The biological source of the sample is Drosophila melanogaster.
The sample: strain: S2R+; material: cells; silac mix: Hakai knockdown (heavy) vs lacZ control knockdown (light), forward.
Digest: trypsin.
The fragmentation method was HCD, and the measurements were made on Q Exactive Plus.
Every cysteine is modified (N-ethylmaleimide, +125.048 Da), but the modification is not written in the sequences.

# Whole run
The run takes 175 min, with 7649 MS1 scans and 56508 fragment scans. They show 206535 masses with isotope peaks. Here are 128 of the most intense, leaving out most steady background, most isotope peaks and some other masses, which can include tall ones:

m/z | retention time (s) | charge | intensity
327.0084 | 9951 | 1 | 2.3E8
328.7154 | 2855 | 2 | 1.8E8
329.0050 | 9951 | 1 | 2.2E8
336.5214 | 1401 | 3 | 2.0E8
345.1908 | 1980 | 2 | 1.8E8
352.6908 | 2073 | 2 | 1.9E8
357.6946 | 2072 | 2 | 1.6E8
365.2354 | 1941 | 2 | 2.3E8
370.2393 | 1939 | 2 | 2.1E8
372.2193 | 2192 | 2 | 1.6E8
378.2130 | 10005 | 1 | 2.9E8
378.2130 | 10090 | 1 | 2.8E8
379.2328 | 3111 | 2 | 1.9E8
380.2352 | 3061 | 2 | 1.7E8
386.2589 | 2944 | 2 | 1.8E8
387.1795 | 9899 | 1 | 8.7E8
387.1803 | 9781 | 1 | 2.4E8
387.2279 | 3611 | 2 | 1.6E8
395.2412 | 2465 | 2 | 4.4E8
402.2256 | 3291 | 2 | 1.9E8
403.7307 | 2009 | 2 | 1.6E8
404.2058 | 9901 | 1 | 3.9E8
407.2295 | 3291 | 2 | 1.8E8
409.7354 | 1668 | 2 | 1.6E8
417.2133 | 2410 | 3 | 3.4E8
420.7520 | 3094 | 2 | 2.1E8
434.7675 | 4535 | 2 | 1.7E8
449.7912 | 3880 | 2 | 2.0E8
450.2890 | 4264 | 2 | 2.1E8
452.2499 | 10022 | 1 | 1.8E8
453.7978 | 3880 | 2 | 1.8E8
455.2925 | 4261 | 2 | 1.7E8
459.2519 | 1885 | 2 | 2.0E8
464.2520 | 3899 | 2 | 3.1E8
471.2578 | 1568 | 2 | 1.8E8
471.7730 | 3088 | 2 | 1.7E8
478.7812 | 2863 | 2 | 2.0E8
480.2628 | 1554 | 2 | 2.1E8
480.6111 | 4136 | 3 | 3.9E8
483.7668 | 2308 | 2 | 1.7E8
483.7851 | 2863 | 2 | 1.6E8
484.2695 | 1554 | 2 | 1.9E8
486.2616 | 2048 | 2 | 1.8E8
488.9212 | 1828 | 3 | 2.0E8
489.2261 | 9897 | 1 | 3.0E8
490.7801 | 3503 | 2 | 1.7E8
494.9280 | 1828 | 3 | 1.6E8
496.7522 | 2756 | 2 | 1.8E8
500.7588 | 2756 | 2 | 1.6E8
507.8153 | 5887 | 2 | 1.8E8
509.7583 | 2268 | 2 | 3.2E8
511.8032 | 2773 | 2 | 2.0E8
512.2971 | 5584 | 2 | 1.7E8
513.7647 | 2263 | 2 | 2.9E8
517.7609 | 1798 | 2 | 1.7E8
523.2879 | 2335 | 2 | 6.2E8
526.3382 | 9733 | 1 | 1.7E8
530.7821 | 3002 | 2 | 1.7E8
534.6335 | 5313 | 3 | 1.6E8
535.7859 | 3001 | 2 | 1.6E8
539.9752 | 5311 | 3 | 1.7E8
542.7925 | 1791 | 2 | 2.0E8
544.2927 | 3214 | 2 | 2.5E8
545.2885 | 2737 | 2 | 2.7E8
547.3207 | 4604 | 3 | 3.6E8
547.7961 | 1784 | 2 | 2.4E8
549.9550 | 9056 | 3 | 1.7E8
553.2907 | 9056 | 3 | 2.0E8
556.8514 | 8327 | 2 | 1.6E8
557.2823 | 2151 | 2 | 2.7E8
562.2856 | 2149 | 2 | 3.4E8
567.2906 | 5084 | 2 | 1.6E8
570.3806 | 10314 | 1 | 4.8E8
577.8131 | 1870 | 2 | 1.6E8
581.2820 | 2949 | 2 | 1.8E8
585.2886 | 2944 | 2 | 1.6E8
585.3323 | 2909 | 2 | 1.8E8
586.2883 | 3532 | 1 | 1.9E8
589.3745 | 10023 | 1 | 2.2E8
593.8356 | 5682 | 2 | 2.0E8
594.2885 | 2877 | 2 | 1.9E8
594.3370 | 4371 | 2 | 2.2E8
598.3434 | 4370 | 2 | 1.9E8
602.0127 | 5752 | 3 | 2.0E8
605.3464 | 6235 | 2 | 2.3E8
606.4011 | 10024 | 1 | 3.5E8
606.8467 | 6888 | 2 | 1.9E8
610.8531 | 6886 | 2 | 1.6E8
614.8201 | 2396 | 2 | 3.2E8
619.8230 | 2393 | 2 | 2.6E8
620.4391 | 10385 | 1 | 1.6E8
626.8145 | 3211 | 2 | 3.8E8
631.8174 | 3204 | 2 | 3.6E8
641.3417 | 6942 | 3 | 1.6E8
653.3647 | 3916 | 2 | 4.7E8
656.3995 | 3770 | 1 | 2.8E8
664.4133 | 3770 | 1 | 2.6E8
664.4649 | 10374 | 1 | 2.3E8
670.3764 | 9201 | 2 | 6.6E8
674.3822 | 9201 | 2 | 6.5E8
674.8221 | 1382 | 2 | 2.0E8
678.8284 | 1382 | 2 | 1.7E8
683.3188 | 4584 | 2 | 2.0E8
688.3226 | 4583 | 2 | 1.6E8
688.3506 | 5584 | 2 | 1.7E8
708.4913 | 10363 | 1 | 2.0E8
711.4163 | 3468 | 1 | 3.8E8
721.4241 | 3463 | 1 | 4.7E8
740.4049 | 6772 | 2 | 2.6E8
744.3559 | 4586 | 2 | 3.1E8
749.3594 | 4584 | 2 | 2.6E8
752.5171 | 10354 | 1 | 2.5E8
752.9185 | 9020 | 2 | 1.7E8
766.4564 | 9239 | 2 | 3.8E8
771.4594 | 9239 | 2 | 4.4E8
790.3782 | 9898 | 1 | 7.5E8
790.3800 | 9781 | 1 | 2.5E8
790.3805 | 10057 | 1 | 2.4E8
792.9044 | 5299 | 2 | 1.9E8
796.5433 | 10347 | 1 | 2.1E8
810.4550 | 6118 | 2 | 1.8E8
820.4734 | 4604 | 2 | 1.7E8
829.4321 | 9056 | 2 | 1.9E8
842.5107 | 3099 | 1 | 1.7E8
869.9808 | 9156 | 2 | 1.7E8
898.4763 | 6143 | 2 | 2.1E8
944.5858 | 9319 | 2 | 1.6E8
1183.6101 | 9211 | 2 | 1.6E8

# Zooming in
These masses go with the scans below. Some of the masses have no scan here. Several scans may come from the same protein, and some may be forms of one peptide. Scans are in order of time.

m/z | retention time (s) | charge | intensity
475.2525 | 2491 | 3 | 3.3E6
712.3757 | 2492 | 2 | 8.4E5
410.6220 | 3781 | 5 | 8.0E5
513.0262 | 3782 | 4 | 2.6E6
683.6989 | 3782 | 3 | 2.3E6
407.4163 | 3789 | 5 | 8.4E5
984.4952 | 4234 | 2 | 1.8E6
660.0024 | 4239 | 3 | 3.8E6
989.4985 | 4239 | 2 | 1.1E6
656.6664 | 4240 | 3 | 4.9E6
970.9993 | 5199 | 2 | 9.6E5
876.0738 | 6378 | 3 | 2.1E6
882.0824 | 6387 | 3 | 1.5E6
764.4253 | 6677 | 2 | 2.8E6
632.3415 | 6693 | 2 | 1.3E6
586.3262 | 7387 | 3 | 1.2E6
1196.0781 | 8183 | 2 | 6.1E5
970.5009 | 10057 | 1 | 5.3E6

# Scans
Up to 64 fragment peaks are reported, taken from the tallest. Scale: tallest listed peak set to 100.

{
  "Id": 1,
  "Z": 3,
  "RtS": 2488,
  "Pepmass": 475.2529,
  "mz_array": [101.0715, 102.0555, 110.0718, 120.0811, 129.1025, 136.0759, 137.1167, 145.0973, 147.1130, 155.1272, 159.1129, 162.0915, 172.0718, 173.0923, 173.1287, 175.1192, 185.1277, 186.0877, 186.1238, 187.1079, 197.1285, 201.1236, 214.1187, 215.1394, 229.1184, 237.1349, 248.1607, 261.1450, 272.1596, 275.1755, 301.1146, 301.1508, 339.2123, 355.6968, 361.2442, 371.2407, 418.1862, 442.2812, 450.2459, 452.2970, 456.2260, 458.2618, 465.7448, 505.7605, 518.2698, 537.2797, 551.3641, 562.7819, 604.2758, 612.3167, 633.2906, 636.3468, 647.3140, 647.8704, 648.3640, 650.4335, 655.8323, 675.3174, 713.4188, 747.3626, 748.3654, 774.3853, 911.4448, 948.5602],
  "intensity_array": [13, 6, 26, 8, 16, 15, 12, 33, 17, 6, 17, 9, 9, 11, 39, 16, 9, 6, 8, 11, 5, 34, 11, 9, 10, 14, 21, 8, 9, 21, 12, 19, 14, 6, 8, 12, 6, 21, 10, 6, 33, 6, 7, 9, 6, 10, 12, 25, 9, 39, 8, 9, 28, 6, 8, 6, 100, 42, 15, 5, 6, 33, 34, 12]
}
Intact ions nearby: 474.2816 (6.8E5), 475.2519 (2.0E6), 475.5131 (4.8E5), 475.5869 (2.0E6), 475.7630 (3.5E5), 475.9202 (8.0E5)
Ions assigned: 175.1192 is y1, 604.2758 is y5, 675.3174 is y6, 774.3853 is y7, 911.4448 is y8, 456.2260 is y8++, 505.7605 is y9++, 562.7819 is y10++, 612.3167 is y11++, 655.8323 is y12++, 201.1236 is b2, 647.3140 is y12-NH3++, 173.1287 is a2, 159.1129 is internal SV-CO, 186.0877 is internal AN, 186.1238 is internal VN-CO, 187.1079 is internal SV, 214.1187 is internal VN, 237.1349 is internal VH, 301.1508 is internal SVN, 450.2459 is internal VNVH, 110.0718 is imm(H)
Sequence: ISVNVHVANNSNR
Confidence: 0.99
Close rivals: nothing close
From: Kurtz arrestin (krz, Q9V393)

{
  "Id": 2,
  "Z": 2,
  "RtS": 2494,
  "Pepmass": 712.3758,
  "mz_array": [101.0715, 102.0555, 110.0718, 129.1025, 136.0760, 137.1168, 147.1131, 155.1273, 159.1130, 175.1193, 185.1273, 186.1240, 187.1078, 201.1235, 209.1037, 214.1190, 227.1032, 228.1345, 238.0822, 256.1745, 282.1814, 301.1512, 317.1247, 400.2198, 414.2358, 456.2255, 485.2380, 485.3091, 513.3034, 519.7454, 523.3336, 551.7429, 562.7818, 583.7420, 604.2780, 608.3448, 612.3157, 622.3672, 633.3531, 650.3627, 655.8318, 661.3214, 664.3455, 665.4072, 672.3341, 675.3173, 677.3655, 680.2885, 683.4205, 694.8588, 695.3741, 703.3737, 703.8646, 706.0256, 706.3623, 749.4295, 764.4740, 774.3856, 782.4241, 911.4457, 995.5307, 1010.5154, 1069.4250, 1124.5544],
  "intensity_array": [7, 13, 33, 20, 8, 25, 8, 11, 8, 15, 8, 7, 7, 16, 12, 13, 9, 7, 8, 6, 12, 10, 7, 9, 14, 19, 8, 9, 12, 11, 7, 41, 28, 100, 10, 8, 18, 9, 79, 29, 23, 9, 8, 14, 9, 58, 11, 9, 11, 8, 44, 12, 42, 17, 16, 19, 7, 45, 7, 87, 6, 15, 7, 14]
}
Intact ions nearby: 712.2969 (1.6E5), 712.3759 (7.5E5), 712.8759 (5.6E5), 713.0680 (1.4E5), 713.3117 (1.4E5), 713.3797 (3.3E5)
Same neutral mass as scan 1, in a different charge state and at about the same time. Recurring here: that scan's y5, y6, y7, y8, y8++, y10++, y11++ and y12++.
Ions assigned: 175.1193 is y1, 604.2780 is y5, 675.3173 is y6, 774.3856 is y7, 911.4457 is y8, 456.2255 is y8++, 1010.5154 is y9, 1124.5544 is y10, 562.7818 is y10++, 612.3157 is y11++, 655.8318 is y12++, 201.1235 is b2, 414.2358 is b4, 513.3034 is b5, 650.3627 is b6, 749.4295 is b7, 282.1814 is b3-H2O, 485.3091 is a5, 622.3672 is a6, 703.3737 is precursor-H2O++, 703.8646 is precursor-NH3++, 159.1130 is internal SV-CO, 186.1240 is internal VN-CO, 187.1078 is internal SV, 214.1190 is internal VN, 301.1512 is internal SVN, 400.2198 is internal SVNV, 110.0718 is imm(H)
Sequence: ISVNVHVANNSNR
Confidence: 0.99
Close rivals: nothing close
From: Kurtz arrestin (krz, Q9V393)

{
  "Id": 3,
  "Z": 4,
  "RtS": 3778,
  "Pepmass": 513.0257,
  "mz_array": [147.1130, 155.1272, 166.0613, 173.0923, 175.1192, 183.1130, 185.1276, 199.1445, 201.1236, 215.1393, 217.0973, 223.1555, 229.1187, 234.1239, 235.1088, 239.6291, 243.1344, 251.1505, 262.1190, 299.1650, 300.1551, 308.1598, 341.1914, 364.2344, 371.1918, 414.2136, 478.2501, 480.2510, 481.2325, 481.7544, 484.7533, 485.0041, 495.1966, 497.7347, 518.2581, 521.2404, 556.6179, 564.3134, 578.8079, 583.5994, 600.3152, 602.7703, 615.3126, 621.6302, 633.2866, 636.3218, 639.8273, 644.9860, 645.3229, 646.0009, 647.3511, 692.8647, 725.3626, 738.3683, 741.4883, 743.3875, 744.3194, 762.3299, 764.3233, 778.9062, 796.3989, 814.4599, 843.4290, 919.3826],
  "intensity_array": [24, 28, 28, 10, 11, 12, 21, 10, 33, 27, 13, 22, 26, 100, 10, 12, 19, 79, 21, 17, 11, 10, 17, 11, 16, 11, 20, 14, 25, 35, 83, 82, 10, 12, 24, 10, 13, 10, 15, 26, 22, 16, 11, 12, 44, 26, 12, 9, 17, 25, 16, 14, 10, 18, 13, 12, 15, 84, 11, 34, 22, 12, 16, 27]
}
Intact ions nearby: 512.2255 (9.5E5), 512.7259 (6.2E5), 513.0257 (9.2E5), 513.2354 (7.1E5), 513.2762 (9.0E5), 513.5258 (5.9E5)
Ions assigned: 155.1272 is y1, 341.1914 is y3, 478.2501 is y4, 239.6291 is y4++, 615.3126 is y5, 308.1598 is y5++, 578.8079 is y9++, 636.3218 is y10++, 692.8647 is y11++, 743.3875 is y12++, 778.9062 is y13++, 843.4290 is y14++, 600.3152 is y15+++, 646.0009 is y16+++, 484.7533 is y16++++, 251.1505 is b2, 364.2344 is b3, 564.3134 is b5, 647.3511 is b6-H2O, 223.1555 is a2, 414.2136 is internal LYH, 485.0041 is y16++++ 13C
Sequence: IHLEATLDK(+8)ELYHHGEK(+8)
Confidence: 0.99
Close rivals: nothing close
From: Kurtz arrestin (krz, Q9V393)

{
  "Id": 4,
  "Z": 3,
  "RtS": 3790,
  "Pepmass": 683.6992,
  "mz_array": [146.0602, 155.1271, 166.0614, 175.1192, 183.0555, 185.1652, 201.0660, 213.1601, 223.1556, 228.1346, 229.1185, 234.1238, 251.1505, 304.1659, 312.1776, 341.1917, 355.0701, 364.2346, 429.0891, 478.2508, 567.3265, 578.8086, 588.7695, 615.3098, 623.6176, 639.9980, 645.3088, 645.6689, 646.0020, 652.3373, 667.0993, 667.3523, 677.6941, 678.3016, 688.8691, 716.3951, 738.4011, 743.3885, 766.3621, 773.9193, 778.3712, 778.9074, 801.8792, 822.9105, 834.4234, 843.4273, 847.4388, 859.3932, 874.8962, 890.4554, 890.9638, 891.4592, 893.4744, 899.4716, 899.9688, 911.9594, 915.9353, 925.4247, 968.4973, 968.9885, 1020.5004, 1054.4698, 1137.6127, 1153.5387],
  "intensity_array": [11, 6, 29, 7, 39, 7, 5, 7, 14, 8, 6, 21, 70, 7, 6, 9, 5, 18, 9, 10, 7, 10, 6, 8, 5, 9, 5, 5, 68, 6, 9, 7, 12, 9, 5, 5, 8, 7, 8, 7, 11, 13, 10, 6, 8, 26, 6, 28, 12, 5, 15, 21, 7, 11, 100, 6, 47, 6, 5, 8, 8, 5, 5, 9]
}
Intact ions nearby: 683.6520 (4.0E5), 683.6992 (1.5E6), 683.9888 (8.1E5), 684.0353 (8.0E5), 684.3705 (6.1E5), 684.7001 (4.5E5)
The same neutral mass as scan 3, in a different charge state and at about the same time. Shared peaks include scan 3's y3, y4, y5, y9++, y12++, y13++, y14++ and y16+++.
Ions assigned: 155.1271 is y1, 341.1917 is y3, 478.2508 is y4, 615.3098 is y5, 778.3712 is y6, 891.4592 is y7, 1020.5004 is y8, 578.8086 is y9++, 743.3885 is y12++, 778.9074 is y13++, 843.4273 is y14++, 899.9688 is y15++, 968.4973 is y16++, 646.0020 is y16+++, 251.1505 is b2, 364.2346 is b3, 893.4744 is b8, 834.4234 is y14-H2O++, 890.9638 is y15-H2O++, 223.1556 is a2, 677.6941 is precursor-H2O+++, 229.1185 is internal LD
Sequence: IHLEATLDK(+8)ELYHHGEK(+8)
Confidence: 0.99
Close rivals: nothing close
From: Kurtz arrestin (krz, Q9V393)

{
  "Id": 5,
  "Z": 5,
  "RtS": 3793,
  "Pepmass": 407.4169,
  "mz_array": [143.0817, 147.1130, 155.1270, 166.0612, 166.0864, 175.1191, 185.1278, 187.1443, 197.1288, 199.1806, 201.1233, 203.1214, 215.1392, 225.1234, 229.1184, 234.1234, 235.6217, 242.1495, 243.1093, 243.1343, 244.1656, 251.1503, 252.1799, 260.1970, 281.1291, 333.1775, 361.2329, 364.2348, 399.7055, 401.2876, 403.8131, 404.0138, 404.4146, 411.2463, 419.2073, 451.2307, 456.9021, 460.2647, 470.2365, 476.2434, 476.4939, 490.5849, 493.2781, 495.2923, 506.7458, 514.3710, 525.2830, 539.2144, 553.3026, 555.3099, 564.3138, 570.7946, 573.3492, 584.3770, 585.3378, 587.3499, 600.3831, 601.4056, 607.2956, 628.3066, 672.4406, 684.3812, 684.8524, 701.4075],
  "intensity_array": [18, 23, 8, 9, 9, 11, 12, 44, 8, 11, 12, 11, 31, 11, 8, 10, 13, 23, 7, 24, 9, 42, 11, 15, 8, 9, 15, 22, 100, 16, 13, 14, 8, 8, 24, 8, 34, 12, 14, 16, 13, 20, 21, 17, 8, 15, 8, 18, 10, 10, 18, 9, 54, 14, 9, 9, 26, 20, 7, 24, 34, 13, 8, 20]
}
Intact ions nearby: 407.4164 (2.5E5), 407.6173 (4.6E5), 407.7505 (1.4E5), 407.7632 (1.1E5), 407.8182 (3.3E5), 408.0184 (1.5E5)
Compared with scan 3, this peptide measures about 16.03 Da lighter. The peaks in common include scan 3's b2, b3 and b5. Shifted by that mass, divided by the ion's charge: scan 3's y9++ to 570.7946, y10++ to 628.3066, y11++ to 684.8524.
Ions assigned: 147.1130 is y1, 333.1775 is y3, 470.2365 is y4, 235.6217 is y4++, 607.2956 is y5, 506.7458 is y8++, 570.7946 is y9++, 628.3066 is y10++, 419.2073 is y10+++, 684.8524 is y11++, 456.9021 is y11+++, 490.5849 is y12+++, 251.1503 is b2, 364.2348 is b3, 493.2781 is b4, 564.3138 is b5, 403.8131 is precursor-H2O^5, 404.0138 is precursor-NH3^5, 451.2307 is internal HLEA
Sequence: IHLEATLDKELYHHGEK
Confidence: 0.99
Close rivals: nothing close
From: Kurtz arrestin (krz, Q9V393)

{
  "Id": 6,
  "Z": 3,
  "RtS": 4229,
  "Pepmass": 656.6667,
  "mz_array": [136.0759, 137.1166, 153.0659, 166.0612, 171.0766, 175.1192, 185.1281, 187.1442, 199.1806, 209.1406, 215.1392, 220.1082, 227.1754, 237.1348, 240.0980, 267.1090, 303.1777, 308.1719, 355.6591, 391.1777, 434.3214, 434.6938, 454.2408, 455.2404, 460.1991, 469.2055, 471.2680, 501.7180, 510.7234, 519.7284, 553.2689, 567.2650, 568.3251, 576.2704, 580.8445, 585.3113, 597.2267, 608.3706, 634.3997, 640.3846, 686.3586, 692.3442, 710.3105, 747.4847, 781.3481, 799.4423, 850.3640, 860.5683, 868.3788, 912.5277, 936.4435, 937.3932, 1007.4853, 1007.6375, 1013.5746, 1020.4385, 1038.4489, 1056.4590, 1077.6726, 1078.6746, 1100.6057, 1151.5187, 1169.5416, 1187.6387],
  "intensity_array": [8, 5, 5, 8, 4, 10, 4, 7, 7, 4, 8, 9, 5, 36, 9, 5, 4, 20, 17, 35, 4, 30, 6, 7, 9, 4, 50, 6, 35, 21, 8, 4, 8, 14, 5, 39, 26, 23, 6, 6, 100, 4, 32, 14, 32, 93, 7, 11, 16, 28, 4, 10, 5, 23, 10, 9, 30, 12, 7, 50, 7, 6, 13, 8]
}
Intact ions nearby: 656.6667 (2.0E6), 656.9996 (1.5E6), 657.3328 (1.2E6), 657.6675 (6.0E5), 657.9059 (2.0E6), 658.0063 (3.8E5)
Ions assigned: 175.1192 is y1, 303.1777 is y2, 471.2680 is y4, 585.3113 is y5, 686.3586 is y6, 799.4423 is y7, 912.5277 is y8, 1013.5746 is y9, 1100.6057 is y10, 1187.6387 is y11, 267.1090 is b2, 597.2267 is b5, 710.3105 is b6, 355.6591 is b6++, 781.3481 is b7, 391.1777 is b7++, 868.3788 is b8, 434.6938 is b8++, 1056.4590 is b10, 1169.5416 is b11, 692.3442 is b13++, 454.2408 is y4-NH3, 850.3640 is b8-H2O, 937.3932 is b9-H2O, 469.2055 is b9-H2O++, 1038.4489 is b10-H2O, 519.7284 is b10-H2O++, 576.2704 is b11-H2O++, 185.1281 is internal LA, 187.1442 is internal TL-CO, 199.1806 is internal LI-CO, 215.1392 is internal TL, 227.1754 is internal LI
Sequence: HEDTNLASSTLITNPAQR
Confidence: 0.99
Close rivals: nothing close
From: Kurtz arrestin (krz, Q9V393)

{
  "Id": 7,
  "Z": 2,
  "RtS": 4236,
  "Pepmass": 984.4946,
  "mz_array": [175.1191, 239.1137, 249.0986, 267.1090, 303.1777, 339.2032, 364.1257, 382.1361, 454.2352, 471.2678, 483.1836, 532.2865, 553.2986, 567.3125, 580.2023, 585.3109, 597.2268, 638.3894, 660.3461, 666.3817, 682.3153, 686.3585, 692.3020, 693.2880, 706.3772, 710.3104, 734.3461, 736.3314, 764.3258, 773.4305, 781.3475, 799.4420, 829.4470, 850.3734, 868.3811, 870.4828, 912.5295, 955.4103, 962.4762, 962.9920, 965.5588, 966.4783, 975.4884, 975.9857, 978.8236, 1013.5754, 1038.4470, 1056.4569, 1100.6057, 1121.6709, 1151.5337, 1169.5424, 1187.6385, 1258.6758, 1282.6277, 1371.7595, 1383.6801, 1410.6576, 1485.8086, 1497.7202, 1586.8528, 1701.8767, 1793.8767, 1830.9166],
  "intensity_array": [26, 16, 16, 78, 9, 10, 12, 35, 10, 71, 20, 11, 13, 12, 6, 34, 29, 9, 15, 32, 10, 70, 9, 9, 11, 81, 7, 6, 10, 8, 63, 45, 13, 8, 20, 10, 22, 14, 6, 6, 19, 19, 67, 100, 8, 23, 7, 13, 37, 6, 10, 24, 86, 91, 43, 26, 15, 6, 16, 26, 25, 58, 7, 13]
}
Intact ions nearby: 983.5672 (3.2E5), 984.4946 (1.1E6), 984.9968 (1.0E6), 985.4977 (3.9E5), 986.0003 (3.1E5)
Same neutral mass as scan 6, at another charge and at about the same time. Recurring here: that scan's y4, y5, y6, y7, y8, y9, y10 and y11.
Ions assigned: 175.1191 is y1, 303.1777 is y2, 471.2678 is y4, 585.3109 is y5, 686.3585 is y6, 799.4420 is y7, 912.5295 is y8, 1013.5754 is y9, 1100.6057 is y10, 1187.6385 is y11, 1258.6758 is y12, 1371.7595 is y13, 1485.8086 is y14, 1586.8528 is y15, 1701.8767 is y16, 1830.9166 is y17, 267.1090 is b2, 382.1361 is b3, 483.1836 is b4, 597.2268 is b5, 710.3104 is b6, 781.3475 is b7, 868.3811 is b8, 955.4103 is b9, 1056.4569 is b10, 1169.5424 is b11, 1282.6277 is b12, 1383.6801 is b13, 1497.7202 is b14, 1793.8767 is b17, 249.0986 is b2-H2O, 364.1257 is b3-H2O, 580.2023 is b5-NH3, 692.3020 is b6-H2O, 693.2880 is b6-NH3, 764.3258 is b7-NH3, 850.3734 is b8-H2O, 1038.4470 is b10-H2O, 1151.5337 is b11-H2O, 239.1137 is a2, 682.3153 is a6, 975.4884 is precursor-H2O++, 975.9857 is precursor-NH3++
Sequence: HEDTNLASSTLITNPAQR
Confidence: 0.99
Close rivals: nothing close
From: Kurtz arrestin (krz, Q9V393)

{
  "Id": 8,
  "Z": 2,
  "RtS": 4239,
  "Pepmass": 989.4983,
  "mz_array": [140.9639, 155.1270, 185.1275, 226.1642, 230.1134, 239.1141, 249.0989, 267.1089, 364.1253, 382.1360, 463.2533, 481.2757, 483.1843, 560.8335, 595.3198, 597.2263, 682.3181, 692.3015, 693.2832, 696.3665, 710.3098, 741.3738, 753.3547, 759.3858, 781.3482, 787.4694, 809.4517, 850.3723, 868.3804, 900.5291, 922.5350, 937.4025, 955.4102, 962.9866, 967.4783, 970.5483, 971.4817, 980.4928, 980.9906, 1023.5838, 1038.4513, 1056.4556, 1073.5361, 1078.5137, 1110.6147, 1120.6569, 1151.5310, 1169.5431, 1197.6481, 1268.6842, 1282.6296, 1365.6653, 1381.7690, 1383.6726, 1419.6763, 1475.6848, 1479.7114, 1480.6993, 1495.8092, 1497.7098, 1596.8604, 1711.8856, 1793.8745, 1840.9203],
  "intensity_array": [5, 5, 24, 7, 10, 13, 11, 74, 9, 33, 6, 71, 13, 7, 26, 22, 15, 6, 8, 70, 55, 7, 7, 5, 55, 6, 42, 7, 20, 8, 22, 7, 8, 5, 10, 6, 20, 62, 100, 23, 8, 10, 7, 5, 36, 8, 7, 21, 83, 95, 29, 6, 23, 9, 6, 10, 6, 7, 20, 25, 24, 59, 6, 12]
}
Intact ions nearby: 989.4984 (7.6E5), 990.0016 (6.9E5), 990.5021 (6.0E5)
Relative to scan 6, this peptide measures about 10.00 Da heavier. The peaks in common include that scan's b2, b5, b6, b7, b8, b10 and b11. Shifted by that mass: scan 6's y1 to 185.1275, y4 to 481.2757, y5 to 595.3198, y6 to 696.3665, y7 to 809.4517.
Ions assigned: 185.1275 is y1, 481.2757 is y4, 595.3198 is y5, 696.3665 is y6, 809.4517 is y7, 922.5350 is y8, 1023.5838 is y9, 1110.6147 is y10, 1197.6481 is y11, 1268.6842 is y12, 1381.7690 is y13, 1495.8092 is y14, 1596.8604 is y15, 1711.8856 is y16, 1840.9203 is y17, 267.1089 is b2, 382.1360 is b3, 483.1843 is b4, 597.2263 is b5, 710.3098 is b6, 781.3482 is b7, 868.3804 is b8, 955.4102 is b9, 1056.4556 is b10, 1169.5431 is b11, 1282.6296 is b12, 1383.6726 is b13, 1497.7098 is b14, 1793.8745 is b17, 249.0989 is b2-H2O, 364.1253 is b3-H2O, 692.3015 is b6-H2O, 693.2832 is b6-NH3, 850.3723 is b8-H2O, 937.4025 is b9-H2O, 1038.4513 is b10-H2O, 1151.5310 is b11-H2O, 1365.6653 is b13-H2O, 1479.7114 is b14-H2O, 1480.6993 is b14-NH3, 239.1141 is a2, 682.3181 is a6, 753.3547 is a7, 980.4928 is precursor-H2O++, 980.9906 is precursor-NH3++
Sequence: HEDTNLASSTLITNPAQR(+10)
Confidence: 0.99
Close rivals: nothing close
From: Kurtz arrestin (krz, Q9V393)

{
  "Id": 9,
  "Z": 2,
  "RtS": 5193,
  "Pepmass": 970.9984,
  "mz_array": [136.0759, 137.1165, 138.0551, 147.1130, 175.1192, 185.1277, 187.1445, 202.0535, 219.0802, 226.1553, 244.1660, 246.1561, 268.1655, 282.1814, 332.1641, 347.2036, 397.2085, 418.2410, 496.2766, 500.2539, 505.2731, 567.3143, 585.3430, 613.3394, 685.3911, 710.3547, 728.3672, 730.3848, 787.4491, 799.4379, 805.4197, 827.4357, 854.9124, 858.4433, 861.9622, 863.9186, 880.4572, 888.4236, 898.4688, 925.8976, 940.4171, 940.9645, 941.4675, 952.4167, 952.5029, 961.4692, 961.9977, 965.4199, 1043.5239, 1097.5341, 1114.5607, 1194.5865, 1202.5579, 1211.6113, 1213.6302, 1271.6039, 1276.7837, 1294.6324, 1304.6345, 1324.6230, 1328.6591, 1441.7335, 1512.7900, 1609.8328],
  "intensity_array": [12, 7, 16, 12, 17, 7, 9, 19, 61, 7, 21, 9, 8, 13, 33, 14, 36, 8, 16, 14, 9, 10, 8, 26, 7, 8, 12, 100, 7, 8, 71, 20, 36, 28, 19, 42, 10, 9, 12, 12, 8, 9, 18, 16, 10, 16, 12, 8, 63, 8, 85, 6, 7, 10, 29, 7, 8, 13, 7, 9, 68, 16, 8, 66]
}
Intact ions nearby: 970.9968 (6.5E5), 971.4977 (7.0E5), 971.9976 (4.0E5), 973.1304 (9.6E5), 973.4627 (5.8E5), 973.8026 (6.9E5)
Ions assigned: 175.1192 is y1, 246.1561 is y2, 347.2036 is y3, 418.2410 is y4, 505.2731 is y5, 730.3848 is y7, 858.4433 is y8, 1043.5239 is y10, 1114.5607 is y11, 1213.6302 is y12, 1328.6591 is y13, 1441.7335 is y14, 1512.7900 is y15, 1609.8328 is y16, 805.4197 is y16++, 861.9622 is y17++, 219.0802 is b2, 332.1641 is b3, 500.2539 is b5, 613.3394 is b6, 728.3672 is b7, 827.4357 is b8, 898.4688 is b9, 1211.6113 is b12, 1097.5341 is y11-NH3, 268.1655 is b3-CH4SO, 710.3547 is b7-H2O, 880.4572 is b9-H2O, 1194.5865 is b12-NH3, 585.3430 is a6, 799.4379 is a8, 961.9977 is precursor-H2O++, 185.1277 is internal AL, 282.1814 is internal LPA, 397.2085 is internal PALD, 496.2766 is internal PALDV, 567.3143 is internal PALDVA
Sequence: AM(ox)LPALDVAANQPQSATAR
Confidence: 0.99
Close rivals: nothing close
From: LOBE (PRAS40, Q7JXA2)

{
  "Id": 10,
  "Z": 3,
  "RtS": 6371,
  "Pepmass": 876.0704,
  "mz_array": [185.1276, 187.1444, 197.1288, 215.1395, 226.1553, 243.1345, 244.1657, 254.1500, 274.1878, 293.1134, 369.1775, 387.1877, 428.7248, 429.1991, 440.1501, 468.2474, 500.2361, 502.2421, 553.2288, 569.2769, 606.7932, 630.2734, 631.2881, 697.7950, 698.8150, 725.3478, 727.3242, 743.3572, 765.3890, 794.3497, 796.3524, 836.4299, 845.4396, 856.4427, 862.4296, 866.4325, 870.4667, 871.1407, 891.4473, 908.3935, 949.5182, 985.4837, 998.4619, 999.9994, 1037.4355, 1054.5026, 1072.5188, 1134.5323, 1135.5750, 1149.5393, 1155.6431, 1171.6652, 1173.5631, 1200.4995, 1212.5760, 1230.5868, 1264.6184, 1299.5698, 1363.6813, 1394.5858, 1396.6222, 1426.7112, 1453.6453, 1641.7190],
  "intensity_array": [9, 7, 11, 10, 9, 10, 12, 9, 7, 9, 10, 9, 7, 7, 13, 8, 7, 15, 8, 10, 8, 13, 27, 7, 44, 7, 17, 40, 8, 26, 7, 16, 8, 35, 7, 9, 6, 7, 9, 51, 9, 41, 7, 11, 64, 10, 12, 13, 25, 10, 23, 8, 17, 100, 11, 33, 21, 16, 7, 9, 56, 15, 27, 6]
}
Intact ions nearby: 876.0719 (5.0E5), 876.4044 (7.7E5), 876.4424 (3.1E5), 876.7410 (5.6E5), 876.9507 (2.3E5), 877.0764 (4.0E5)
Ions assigned: 274.1878 is y2, 502.2421 is y3, 631.2881 is y4, 794.3497 is y5, 908.3935 is y6, 1037.4355 is y7, 1200.4995 is y8, 1299.5698 is y9, 1396.6222 is y10, 698.8150 is y10++, 1453.6453 is y11, 727.3242 is y11++, 1641.7190 is y13, 630.2734 is b5, 743.3572 is b6, 856.4427 is b7, 428.7248 is b7++, 985.4837 is b8, 1072.5188 is b9, 1173.5631 is b10, 1230.5868 is b11, 1426.7112 is b13, 998.4619 is b17++, 725.3478 is b6-H2O, 1054.5026 is b9-H2O, 1212.5760 is b11-H2O, 606.7932 is b11-H2O++, 197.1288 is internal PV, 215.1395 is internal EL-CO, 243.1345 is internal EL, 254.1500 is internal GPV, 293.1134 is internal YE
Sequence: KQDEELLESTGPVYENYECVR
Confidence: 0.99
Close rivals: nothing close
From: Uncharacterized protein, isoform B (Dmel\CG7737, A0A0B4LET0)

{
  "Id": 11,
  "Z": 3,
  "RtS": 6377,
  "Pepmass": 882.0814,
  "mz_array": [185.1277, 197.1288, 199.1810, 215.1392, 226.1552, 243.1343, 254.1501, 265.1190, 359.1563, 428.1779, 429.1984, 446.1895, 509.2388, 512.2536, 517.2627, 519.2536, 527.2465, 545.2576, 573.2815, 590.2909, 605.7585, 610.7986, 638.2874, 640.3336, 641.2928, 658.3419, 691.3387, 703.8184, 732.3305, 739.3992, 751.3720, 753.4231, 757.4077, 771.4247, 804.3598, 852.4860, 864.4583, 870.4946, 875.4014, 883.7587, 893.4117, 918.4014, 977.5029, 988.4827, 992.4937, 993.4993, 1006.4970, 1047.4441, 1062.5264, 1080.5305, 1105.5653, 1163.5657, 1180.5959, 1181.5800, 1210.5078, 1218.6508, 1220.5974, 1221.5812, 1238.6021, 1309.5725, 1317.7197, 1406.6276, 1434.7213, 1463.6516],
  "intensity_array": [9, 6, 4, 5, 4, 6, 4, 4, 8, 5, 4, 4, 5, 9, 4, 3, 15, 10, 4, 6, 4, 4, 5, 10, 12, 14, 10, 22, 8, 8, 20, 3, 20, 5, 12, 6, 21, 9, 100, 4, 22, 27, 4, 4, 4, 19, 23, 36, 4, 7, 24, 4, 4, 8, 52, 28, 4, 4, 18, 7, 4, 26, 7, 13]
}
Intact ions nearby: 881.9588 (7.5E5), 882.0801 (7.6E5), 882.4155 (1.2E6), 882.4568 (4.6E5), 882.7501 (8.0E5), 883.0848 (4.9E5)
Ions assigned: 185.1277 is y1, 512.2536 is y3, 641.2928 is y4, 804.3598 is y5, 918.4014 is y6, 1047.4441 is y7, 1210.5078 is y8, 605.7585 is y8++, 1309.5725 is y9, 1406.6276 is y10, 703.8184 is y10++, 1463.6516 is y11, 732.3305 is y11++, 638.2874 is b5, 751.3720 is b6, 864.4583 is b7, 993.4993 is b8, 1080.5305 is b9, 1181.5800 is b10, 1238.6021 is b11, 1434.7213 is b13, 1062.5264 is b9-H2O, 1163.5657 is b10-H2O, 1220.5974 is b11-H2O, 1221.5812 is b11-NH3, 610.7986 is b11-H2O++, 197.1288 is internal PV, 215.1392 is internal EL-CO, 243.1343 is internal EL, 254.1501 is internal GPV
Sequence: K(+8)QDEELLESTGPVYENYECVR(+10)
Confidence: 0.99
Close rivals: nothing close
From: Uncharacterized protein, isoform B (Dmel\CG7737, A0A0B4LET0)

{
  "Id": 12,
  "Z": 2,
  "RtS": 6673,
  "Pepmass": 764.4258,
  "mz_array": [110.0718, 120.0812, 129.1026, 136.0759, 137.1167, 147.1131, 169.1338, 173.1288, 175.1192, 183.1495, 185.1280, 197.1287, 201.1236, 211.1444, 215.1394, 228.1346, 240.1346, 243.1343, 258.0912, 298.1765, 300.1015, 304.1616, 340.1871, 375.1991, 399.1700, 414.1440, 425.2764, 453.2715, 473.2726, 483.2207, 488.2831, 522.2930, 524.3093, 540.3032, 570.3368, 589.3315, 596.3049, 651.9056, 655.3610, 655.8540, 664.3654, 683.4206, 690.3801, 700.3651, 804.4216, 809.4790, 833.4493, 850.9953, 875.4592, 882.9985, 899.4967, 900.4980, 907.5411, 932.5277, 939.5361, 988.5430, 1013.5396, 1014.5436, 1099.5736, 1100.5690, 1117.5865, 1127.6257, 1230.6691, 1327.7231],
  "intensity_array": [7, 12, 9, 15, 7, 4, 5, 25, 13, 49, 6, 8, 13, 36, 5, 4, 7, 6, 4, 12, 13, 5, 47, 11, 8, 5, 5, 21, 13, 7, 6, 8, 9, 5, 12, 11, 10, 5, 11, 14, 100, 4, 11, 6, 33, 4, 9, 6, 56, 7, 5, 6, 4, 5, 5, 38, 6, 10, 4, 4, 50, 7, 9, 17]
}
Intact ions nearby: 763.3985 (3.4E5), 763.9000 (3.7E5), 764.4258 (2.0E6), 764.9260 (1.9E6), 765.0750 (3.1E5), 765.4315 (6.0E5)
Ions assigned: 175.1192 is y1, 304.1616 is y2, 375.1991 is y3, 488.2831 is y4, 589.3315 is y5, 690.3801 is y6, 804.4216 is y7, 875.4592 is y8, 988.5430 is y9, 1117.5865 is y10, 1230.6691 is y11, 1327.7231 is y12, 664.3654 is y12++, 201.1236 is b2, 298.1765 is b3, 540.3032 is b5, 1099.5736 is y10-H2O, 1100.5690 is y10-NH3, 655.3610 is y12-H2O++, 655.8540 is y12-NH3++, 522.2930 is b5-H2O, 173.1288 is a2, 183.1495 is internal LP-CO, 185.1280 is internal IA, 197.1287 is internal TL-H2O, 211.1444 is internal LP, 215.1394 is internal TL, 243.1343 is internal IE, 340.1871 is internal PIE, 453.2715 is internal LPIE, 524.3093 is internal PIEIA
Sequence: SLPIEIANTTLAER
Confidence: 0.99
Close rivals: nothing close
From: LOBE (PRAS40, Q7JXA2)

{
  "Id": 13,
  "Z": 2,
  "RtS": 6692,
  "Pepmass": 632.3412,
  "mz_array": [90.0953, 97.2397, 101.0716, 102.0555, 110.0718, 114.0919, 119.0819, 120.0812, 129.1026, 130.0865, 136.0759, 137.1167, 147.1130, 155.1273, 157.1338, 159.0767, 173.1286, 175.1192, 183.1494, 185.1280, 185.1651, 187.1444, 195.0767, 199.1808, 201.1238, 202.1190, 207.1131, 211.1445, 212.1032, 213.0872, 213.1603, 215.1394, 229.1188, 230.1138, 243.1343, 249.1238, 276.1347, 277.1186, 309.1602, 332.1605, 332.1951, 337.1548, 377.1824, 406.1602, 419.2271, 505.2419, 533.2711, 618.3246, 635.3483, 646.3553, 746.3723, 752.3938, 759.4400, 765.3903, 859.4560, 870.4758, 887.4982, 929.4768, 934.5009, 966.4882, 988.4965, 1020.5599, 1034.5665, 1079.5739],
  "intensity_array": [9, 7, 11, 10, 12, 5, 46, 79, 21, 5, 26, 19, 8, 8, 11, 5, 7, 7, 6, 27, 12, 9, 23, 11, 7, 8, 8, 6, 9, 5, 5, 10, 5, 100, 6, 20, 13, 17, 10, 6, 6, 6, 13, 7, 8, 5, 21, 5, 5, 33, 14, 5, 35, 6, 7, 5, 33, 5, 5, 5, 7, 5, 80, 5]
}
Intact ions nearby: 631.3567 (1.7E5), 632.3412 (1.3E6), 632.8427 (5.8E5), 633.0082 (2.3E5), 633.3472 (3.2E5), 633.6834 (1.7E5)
Ions assigned: 185.1280 is y1, 332.1951 is y2, 419.2271 is y3, 533.2711 is y4, 646.3553 is y5, 759.4400 is y6, 887.4982 is y7, 1034.5665 is y8, 230.1138 is b2, 377.1824 is b3, 505.2419 is b4, 618.3246 is b5, 870.4758 is y7-NH3, 212.1032 is b2-H2O, 213.0872 is b2-NH3, 202.1190 is a2, 276.1347 is internal QF, 101.0716 is imm(Q), 120.0812 is imm(F)
Sequence: TQFQLLNSFR(+10)
Confidence: 0.99
Close rivals: nothing close
From: LOBE (PRAS40, Q7JXA2)

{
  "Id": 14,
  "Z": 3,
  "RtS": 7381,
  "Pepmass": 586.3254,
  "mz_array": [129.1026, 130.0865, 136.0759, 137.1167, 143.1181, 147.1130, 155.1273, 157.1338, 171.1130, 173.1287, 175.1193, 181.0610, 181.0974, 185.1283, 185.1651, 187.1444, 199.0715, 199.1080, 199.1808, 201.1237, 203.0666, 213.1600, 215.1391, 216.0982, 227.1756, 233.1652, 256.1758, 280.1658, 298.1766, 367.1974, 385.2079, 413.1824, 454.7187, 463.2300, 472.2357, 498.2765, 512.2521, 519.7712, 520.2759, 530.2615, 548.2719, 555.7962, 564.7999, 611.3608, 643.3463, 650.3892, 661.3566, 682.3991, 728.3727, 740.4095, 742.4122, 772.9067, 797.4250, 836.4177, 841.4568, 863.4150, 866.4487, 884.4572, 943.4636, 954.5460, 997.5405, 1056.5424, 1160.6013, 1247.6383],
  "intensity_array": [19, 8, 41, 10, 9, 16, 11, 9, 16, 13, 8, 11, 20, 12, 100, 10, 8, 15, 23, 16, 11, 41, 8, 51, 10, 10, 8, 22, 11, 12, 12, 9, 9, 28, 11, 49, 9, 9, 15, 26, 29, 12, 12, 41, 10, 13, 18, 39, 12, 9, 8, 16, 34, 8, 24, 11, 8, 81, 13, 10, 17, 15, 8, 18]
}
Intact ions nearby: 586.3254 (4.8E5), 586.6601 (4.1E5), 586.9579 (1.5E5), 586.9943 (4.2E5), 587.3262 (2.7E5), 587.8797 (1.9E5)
Ions assigned: none made
Sequence: unknown

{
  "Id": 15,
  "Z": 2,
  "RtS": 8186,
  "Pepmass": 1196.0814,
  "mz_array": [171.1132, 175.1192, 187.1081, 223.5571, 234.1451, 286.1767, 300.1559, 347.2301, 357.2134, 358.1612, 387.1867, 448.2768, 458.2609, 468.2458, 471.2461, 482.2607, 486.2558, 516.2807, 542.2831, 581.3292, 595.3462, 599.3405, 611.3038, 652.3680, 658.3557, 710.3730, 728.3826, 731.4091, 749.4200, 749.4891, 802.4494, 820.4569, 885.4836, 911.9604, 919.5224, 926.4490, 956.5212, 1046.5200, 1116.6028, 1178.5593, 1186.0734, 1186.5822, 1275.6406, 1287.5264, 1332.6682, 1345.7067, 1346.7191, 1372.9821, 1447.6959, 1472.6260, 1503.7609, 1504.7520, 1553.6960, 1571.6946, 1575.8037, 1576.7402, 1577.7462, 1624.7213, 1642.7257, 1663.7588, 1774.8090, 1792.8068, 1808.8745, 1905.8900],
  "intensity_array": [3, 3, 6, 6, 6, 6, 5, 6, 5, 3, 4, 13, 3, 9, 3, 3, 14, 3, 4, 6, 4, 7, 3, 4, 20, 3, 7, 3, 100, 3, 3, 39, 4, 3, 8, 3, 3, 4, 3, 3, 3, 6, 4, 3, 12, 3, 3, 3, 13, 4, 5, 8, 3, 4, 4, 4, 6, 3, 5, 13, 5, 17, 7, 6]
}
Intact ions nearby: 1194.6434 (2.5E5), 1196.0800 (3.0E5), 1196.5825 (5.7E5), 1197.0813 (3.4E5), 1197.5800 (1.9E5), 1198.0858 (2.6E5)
Ions assigned: 234.1451 is y2, 347.2301 is y3, 448.2768 is y4, 595.3462 is y5, 652.3680 is y6, 749.4200 is y7, 820.4569 is y8, 919.5224 is y9, 1275.6406 is y11, 1332.6682 is y12, 1447.6959 is y13, 1576.7402 is y14, 1663.7588 is y15, 1792.8068 is y16, 1905.8900 is y17, 187.1081 is b2, 286.1767 is b3, 357.2134 is b4, 486.2558 is b5, 599.3405 is b6, 728.3826 is b7, 1472.6260 is b13, 1571.6946 is b14, 1642.7257 is b15, 731.4091 is y7-H2O, 802.4494 is y8-H2O, 1774.8090 is y16-H2O, 468.2458 is b5-H2O, 581.3292 is b6-H2O, 710.3730 is b7-H2O, 926.4490 is b9-H2O, 1624.7213 is b15-H2O, 458.2609 is a5, 171.1132 is internal VA, 300.1559 is internal VAE, 516.2807 is internal PGFTL, 1577.7462 is y14 13C
Sequence: SVVAEIESEDGCQVAPGFTLSK
Confidence: 0.99
Close rivals: nothing close
From: Kurtz arrestin (krz, Q9V393)

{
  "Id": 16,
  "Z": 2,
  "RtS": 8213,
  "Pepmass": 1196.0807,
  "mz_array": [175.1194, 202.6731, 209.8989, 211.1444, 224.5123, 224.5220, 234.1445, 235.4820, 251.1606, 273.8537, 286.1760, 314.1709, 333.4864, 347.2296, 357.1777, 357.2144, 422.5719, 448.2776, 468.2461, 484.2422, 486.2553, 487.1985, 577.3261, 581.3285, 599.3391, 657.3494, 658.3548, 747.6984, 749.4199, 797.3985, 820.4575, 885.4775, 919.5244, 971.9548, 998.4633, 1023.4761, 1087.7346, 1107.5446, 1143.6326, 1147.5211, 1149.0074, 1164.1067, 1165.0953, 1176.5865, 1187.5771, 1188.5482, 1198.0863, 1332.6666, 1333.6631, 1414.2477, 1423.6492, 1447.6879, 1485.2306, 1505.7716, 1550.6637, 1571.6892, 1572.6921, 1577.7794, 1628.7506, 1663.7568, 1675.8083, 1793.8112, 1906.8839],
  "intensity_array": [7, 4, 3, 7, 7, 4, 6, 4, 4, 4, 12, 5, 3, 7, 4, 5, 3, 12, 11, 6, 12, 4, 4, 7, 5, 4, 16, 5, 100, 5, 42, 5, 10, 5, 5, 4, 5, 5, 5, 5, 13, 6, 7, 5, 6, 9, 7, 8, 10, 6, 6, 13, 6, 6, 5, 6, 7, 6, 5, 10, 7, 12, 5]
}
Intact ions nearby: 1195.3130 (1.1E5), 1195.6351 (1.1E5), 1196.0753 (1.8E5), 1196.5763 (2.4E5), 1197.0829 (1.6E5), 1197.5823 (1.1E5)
Same precursor as scan 15 and at about the same time. Shared peaks include that scan's y3, y4, y7, y8, y9, y12, y13 and y15.
Ions assigned: 234.1445 is y2, 347.2296 is y3, 448.2776 is y4, 749.4199 is y7, 820.4575 is y8, 919.5244 is y9, 1332.6666 is y12, 1447.6879 is y13, 1663.7568 is y15, 286.1760 is b3, 357.2144 is b4, 486.2553 is b5, 599.3391 is b6, 1571.6892 is b14, 468.2461 is b5-H2O, 581.3285 is b6-H2O, 797.3985 is b8-H2O, 314.1709 is internal AEI, 1333.6631 is y12 13C, 1572.6921 is b14 13C
Sequence: SVVAEIESEDGCQVAPGFTLSK
Confidence: 0.99
Close rivals: nothing close
From: Kurtz arrestin (krz, Q9V393)

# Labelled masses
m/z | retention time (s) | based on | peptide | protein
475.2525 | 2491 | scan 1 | ISVNVHVANNSNR | krz
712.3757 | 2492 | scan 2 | ISVNVHVANNSNR | krz
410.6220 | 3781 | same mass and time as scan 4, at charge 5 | IHLEATLDK(+8)ELYHHGEK(+8) | krz
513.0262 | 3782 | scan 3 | IHLEATLDK(+8)ELYHHGEK(+8) | krz
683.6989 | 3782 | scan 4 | IHLEATLDK(+8)ELYHHGEK(+8) | krz
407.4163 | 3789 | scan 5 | IHLEATLDKELYHHGEK | krz
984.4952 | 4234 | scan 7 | HEDTNLASSTLITNPAQR | krz
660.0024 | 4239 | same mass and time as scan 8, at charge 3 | HEDTNLASSTLITNPAQR(+10) | krz
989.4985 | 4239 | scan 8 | HEDTNLASSTLITNPAQR(+10) | krz
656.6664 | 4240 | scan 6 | HEDTNLASSTLITNPAQR | krz
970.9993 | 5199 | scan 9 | AM(ox)LPALDVAANQPQSATAR | PRAS40
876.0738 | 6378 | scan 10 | KQDEELLESTGPVYENYECVR | Uncharacterized protein, isoform B (A0A0B4LET0)
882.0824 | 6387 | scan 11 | K(+8)QDEELLESTGPVYENYECVR(+10) | Uncharacterized protein, isoform B (A0A0B4LET0)
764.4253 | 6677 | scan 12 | SLPIEIANTTLAER | PRAS40
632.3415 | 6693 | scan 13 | TQFQLLNSFR(+10) | PRAS40
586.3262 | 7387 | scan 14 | unassigned | -
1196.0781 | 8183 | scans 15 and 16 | SVVAEIESEDGCQVAPGFTLSK | krz
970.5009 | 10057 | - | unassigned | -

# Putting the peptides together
- Scans 1, 2, 3, 4, 5, 6, 7, 8, 15 and 16: 4 peptides of Kurtz arrestin (krz, Q9V393). These scans cover residues 237-266, 291-312 and 337-354 of its 470 residues.
- Scans 9, 12 and 13: 3 peptides of LOBE (PRAS40, Q7JXA2). These scans cover residues 228-237, 265-283 and 496-509 of its 562 residues.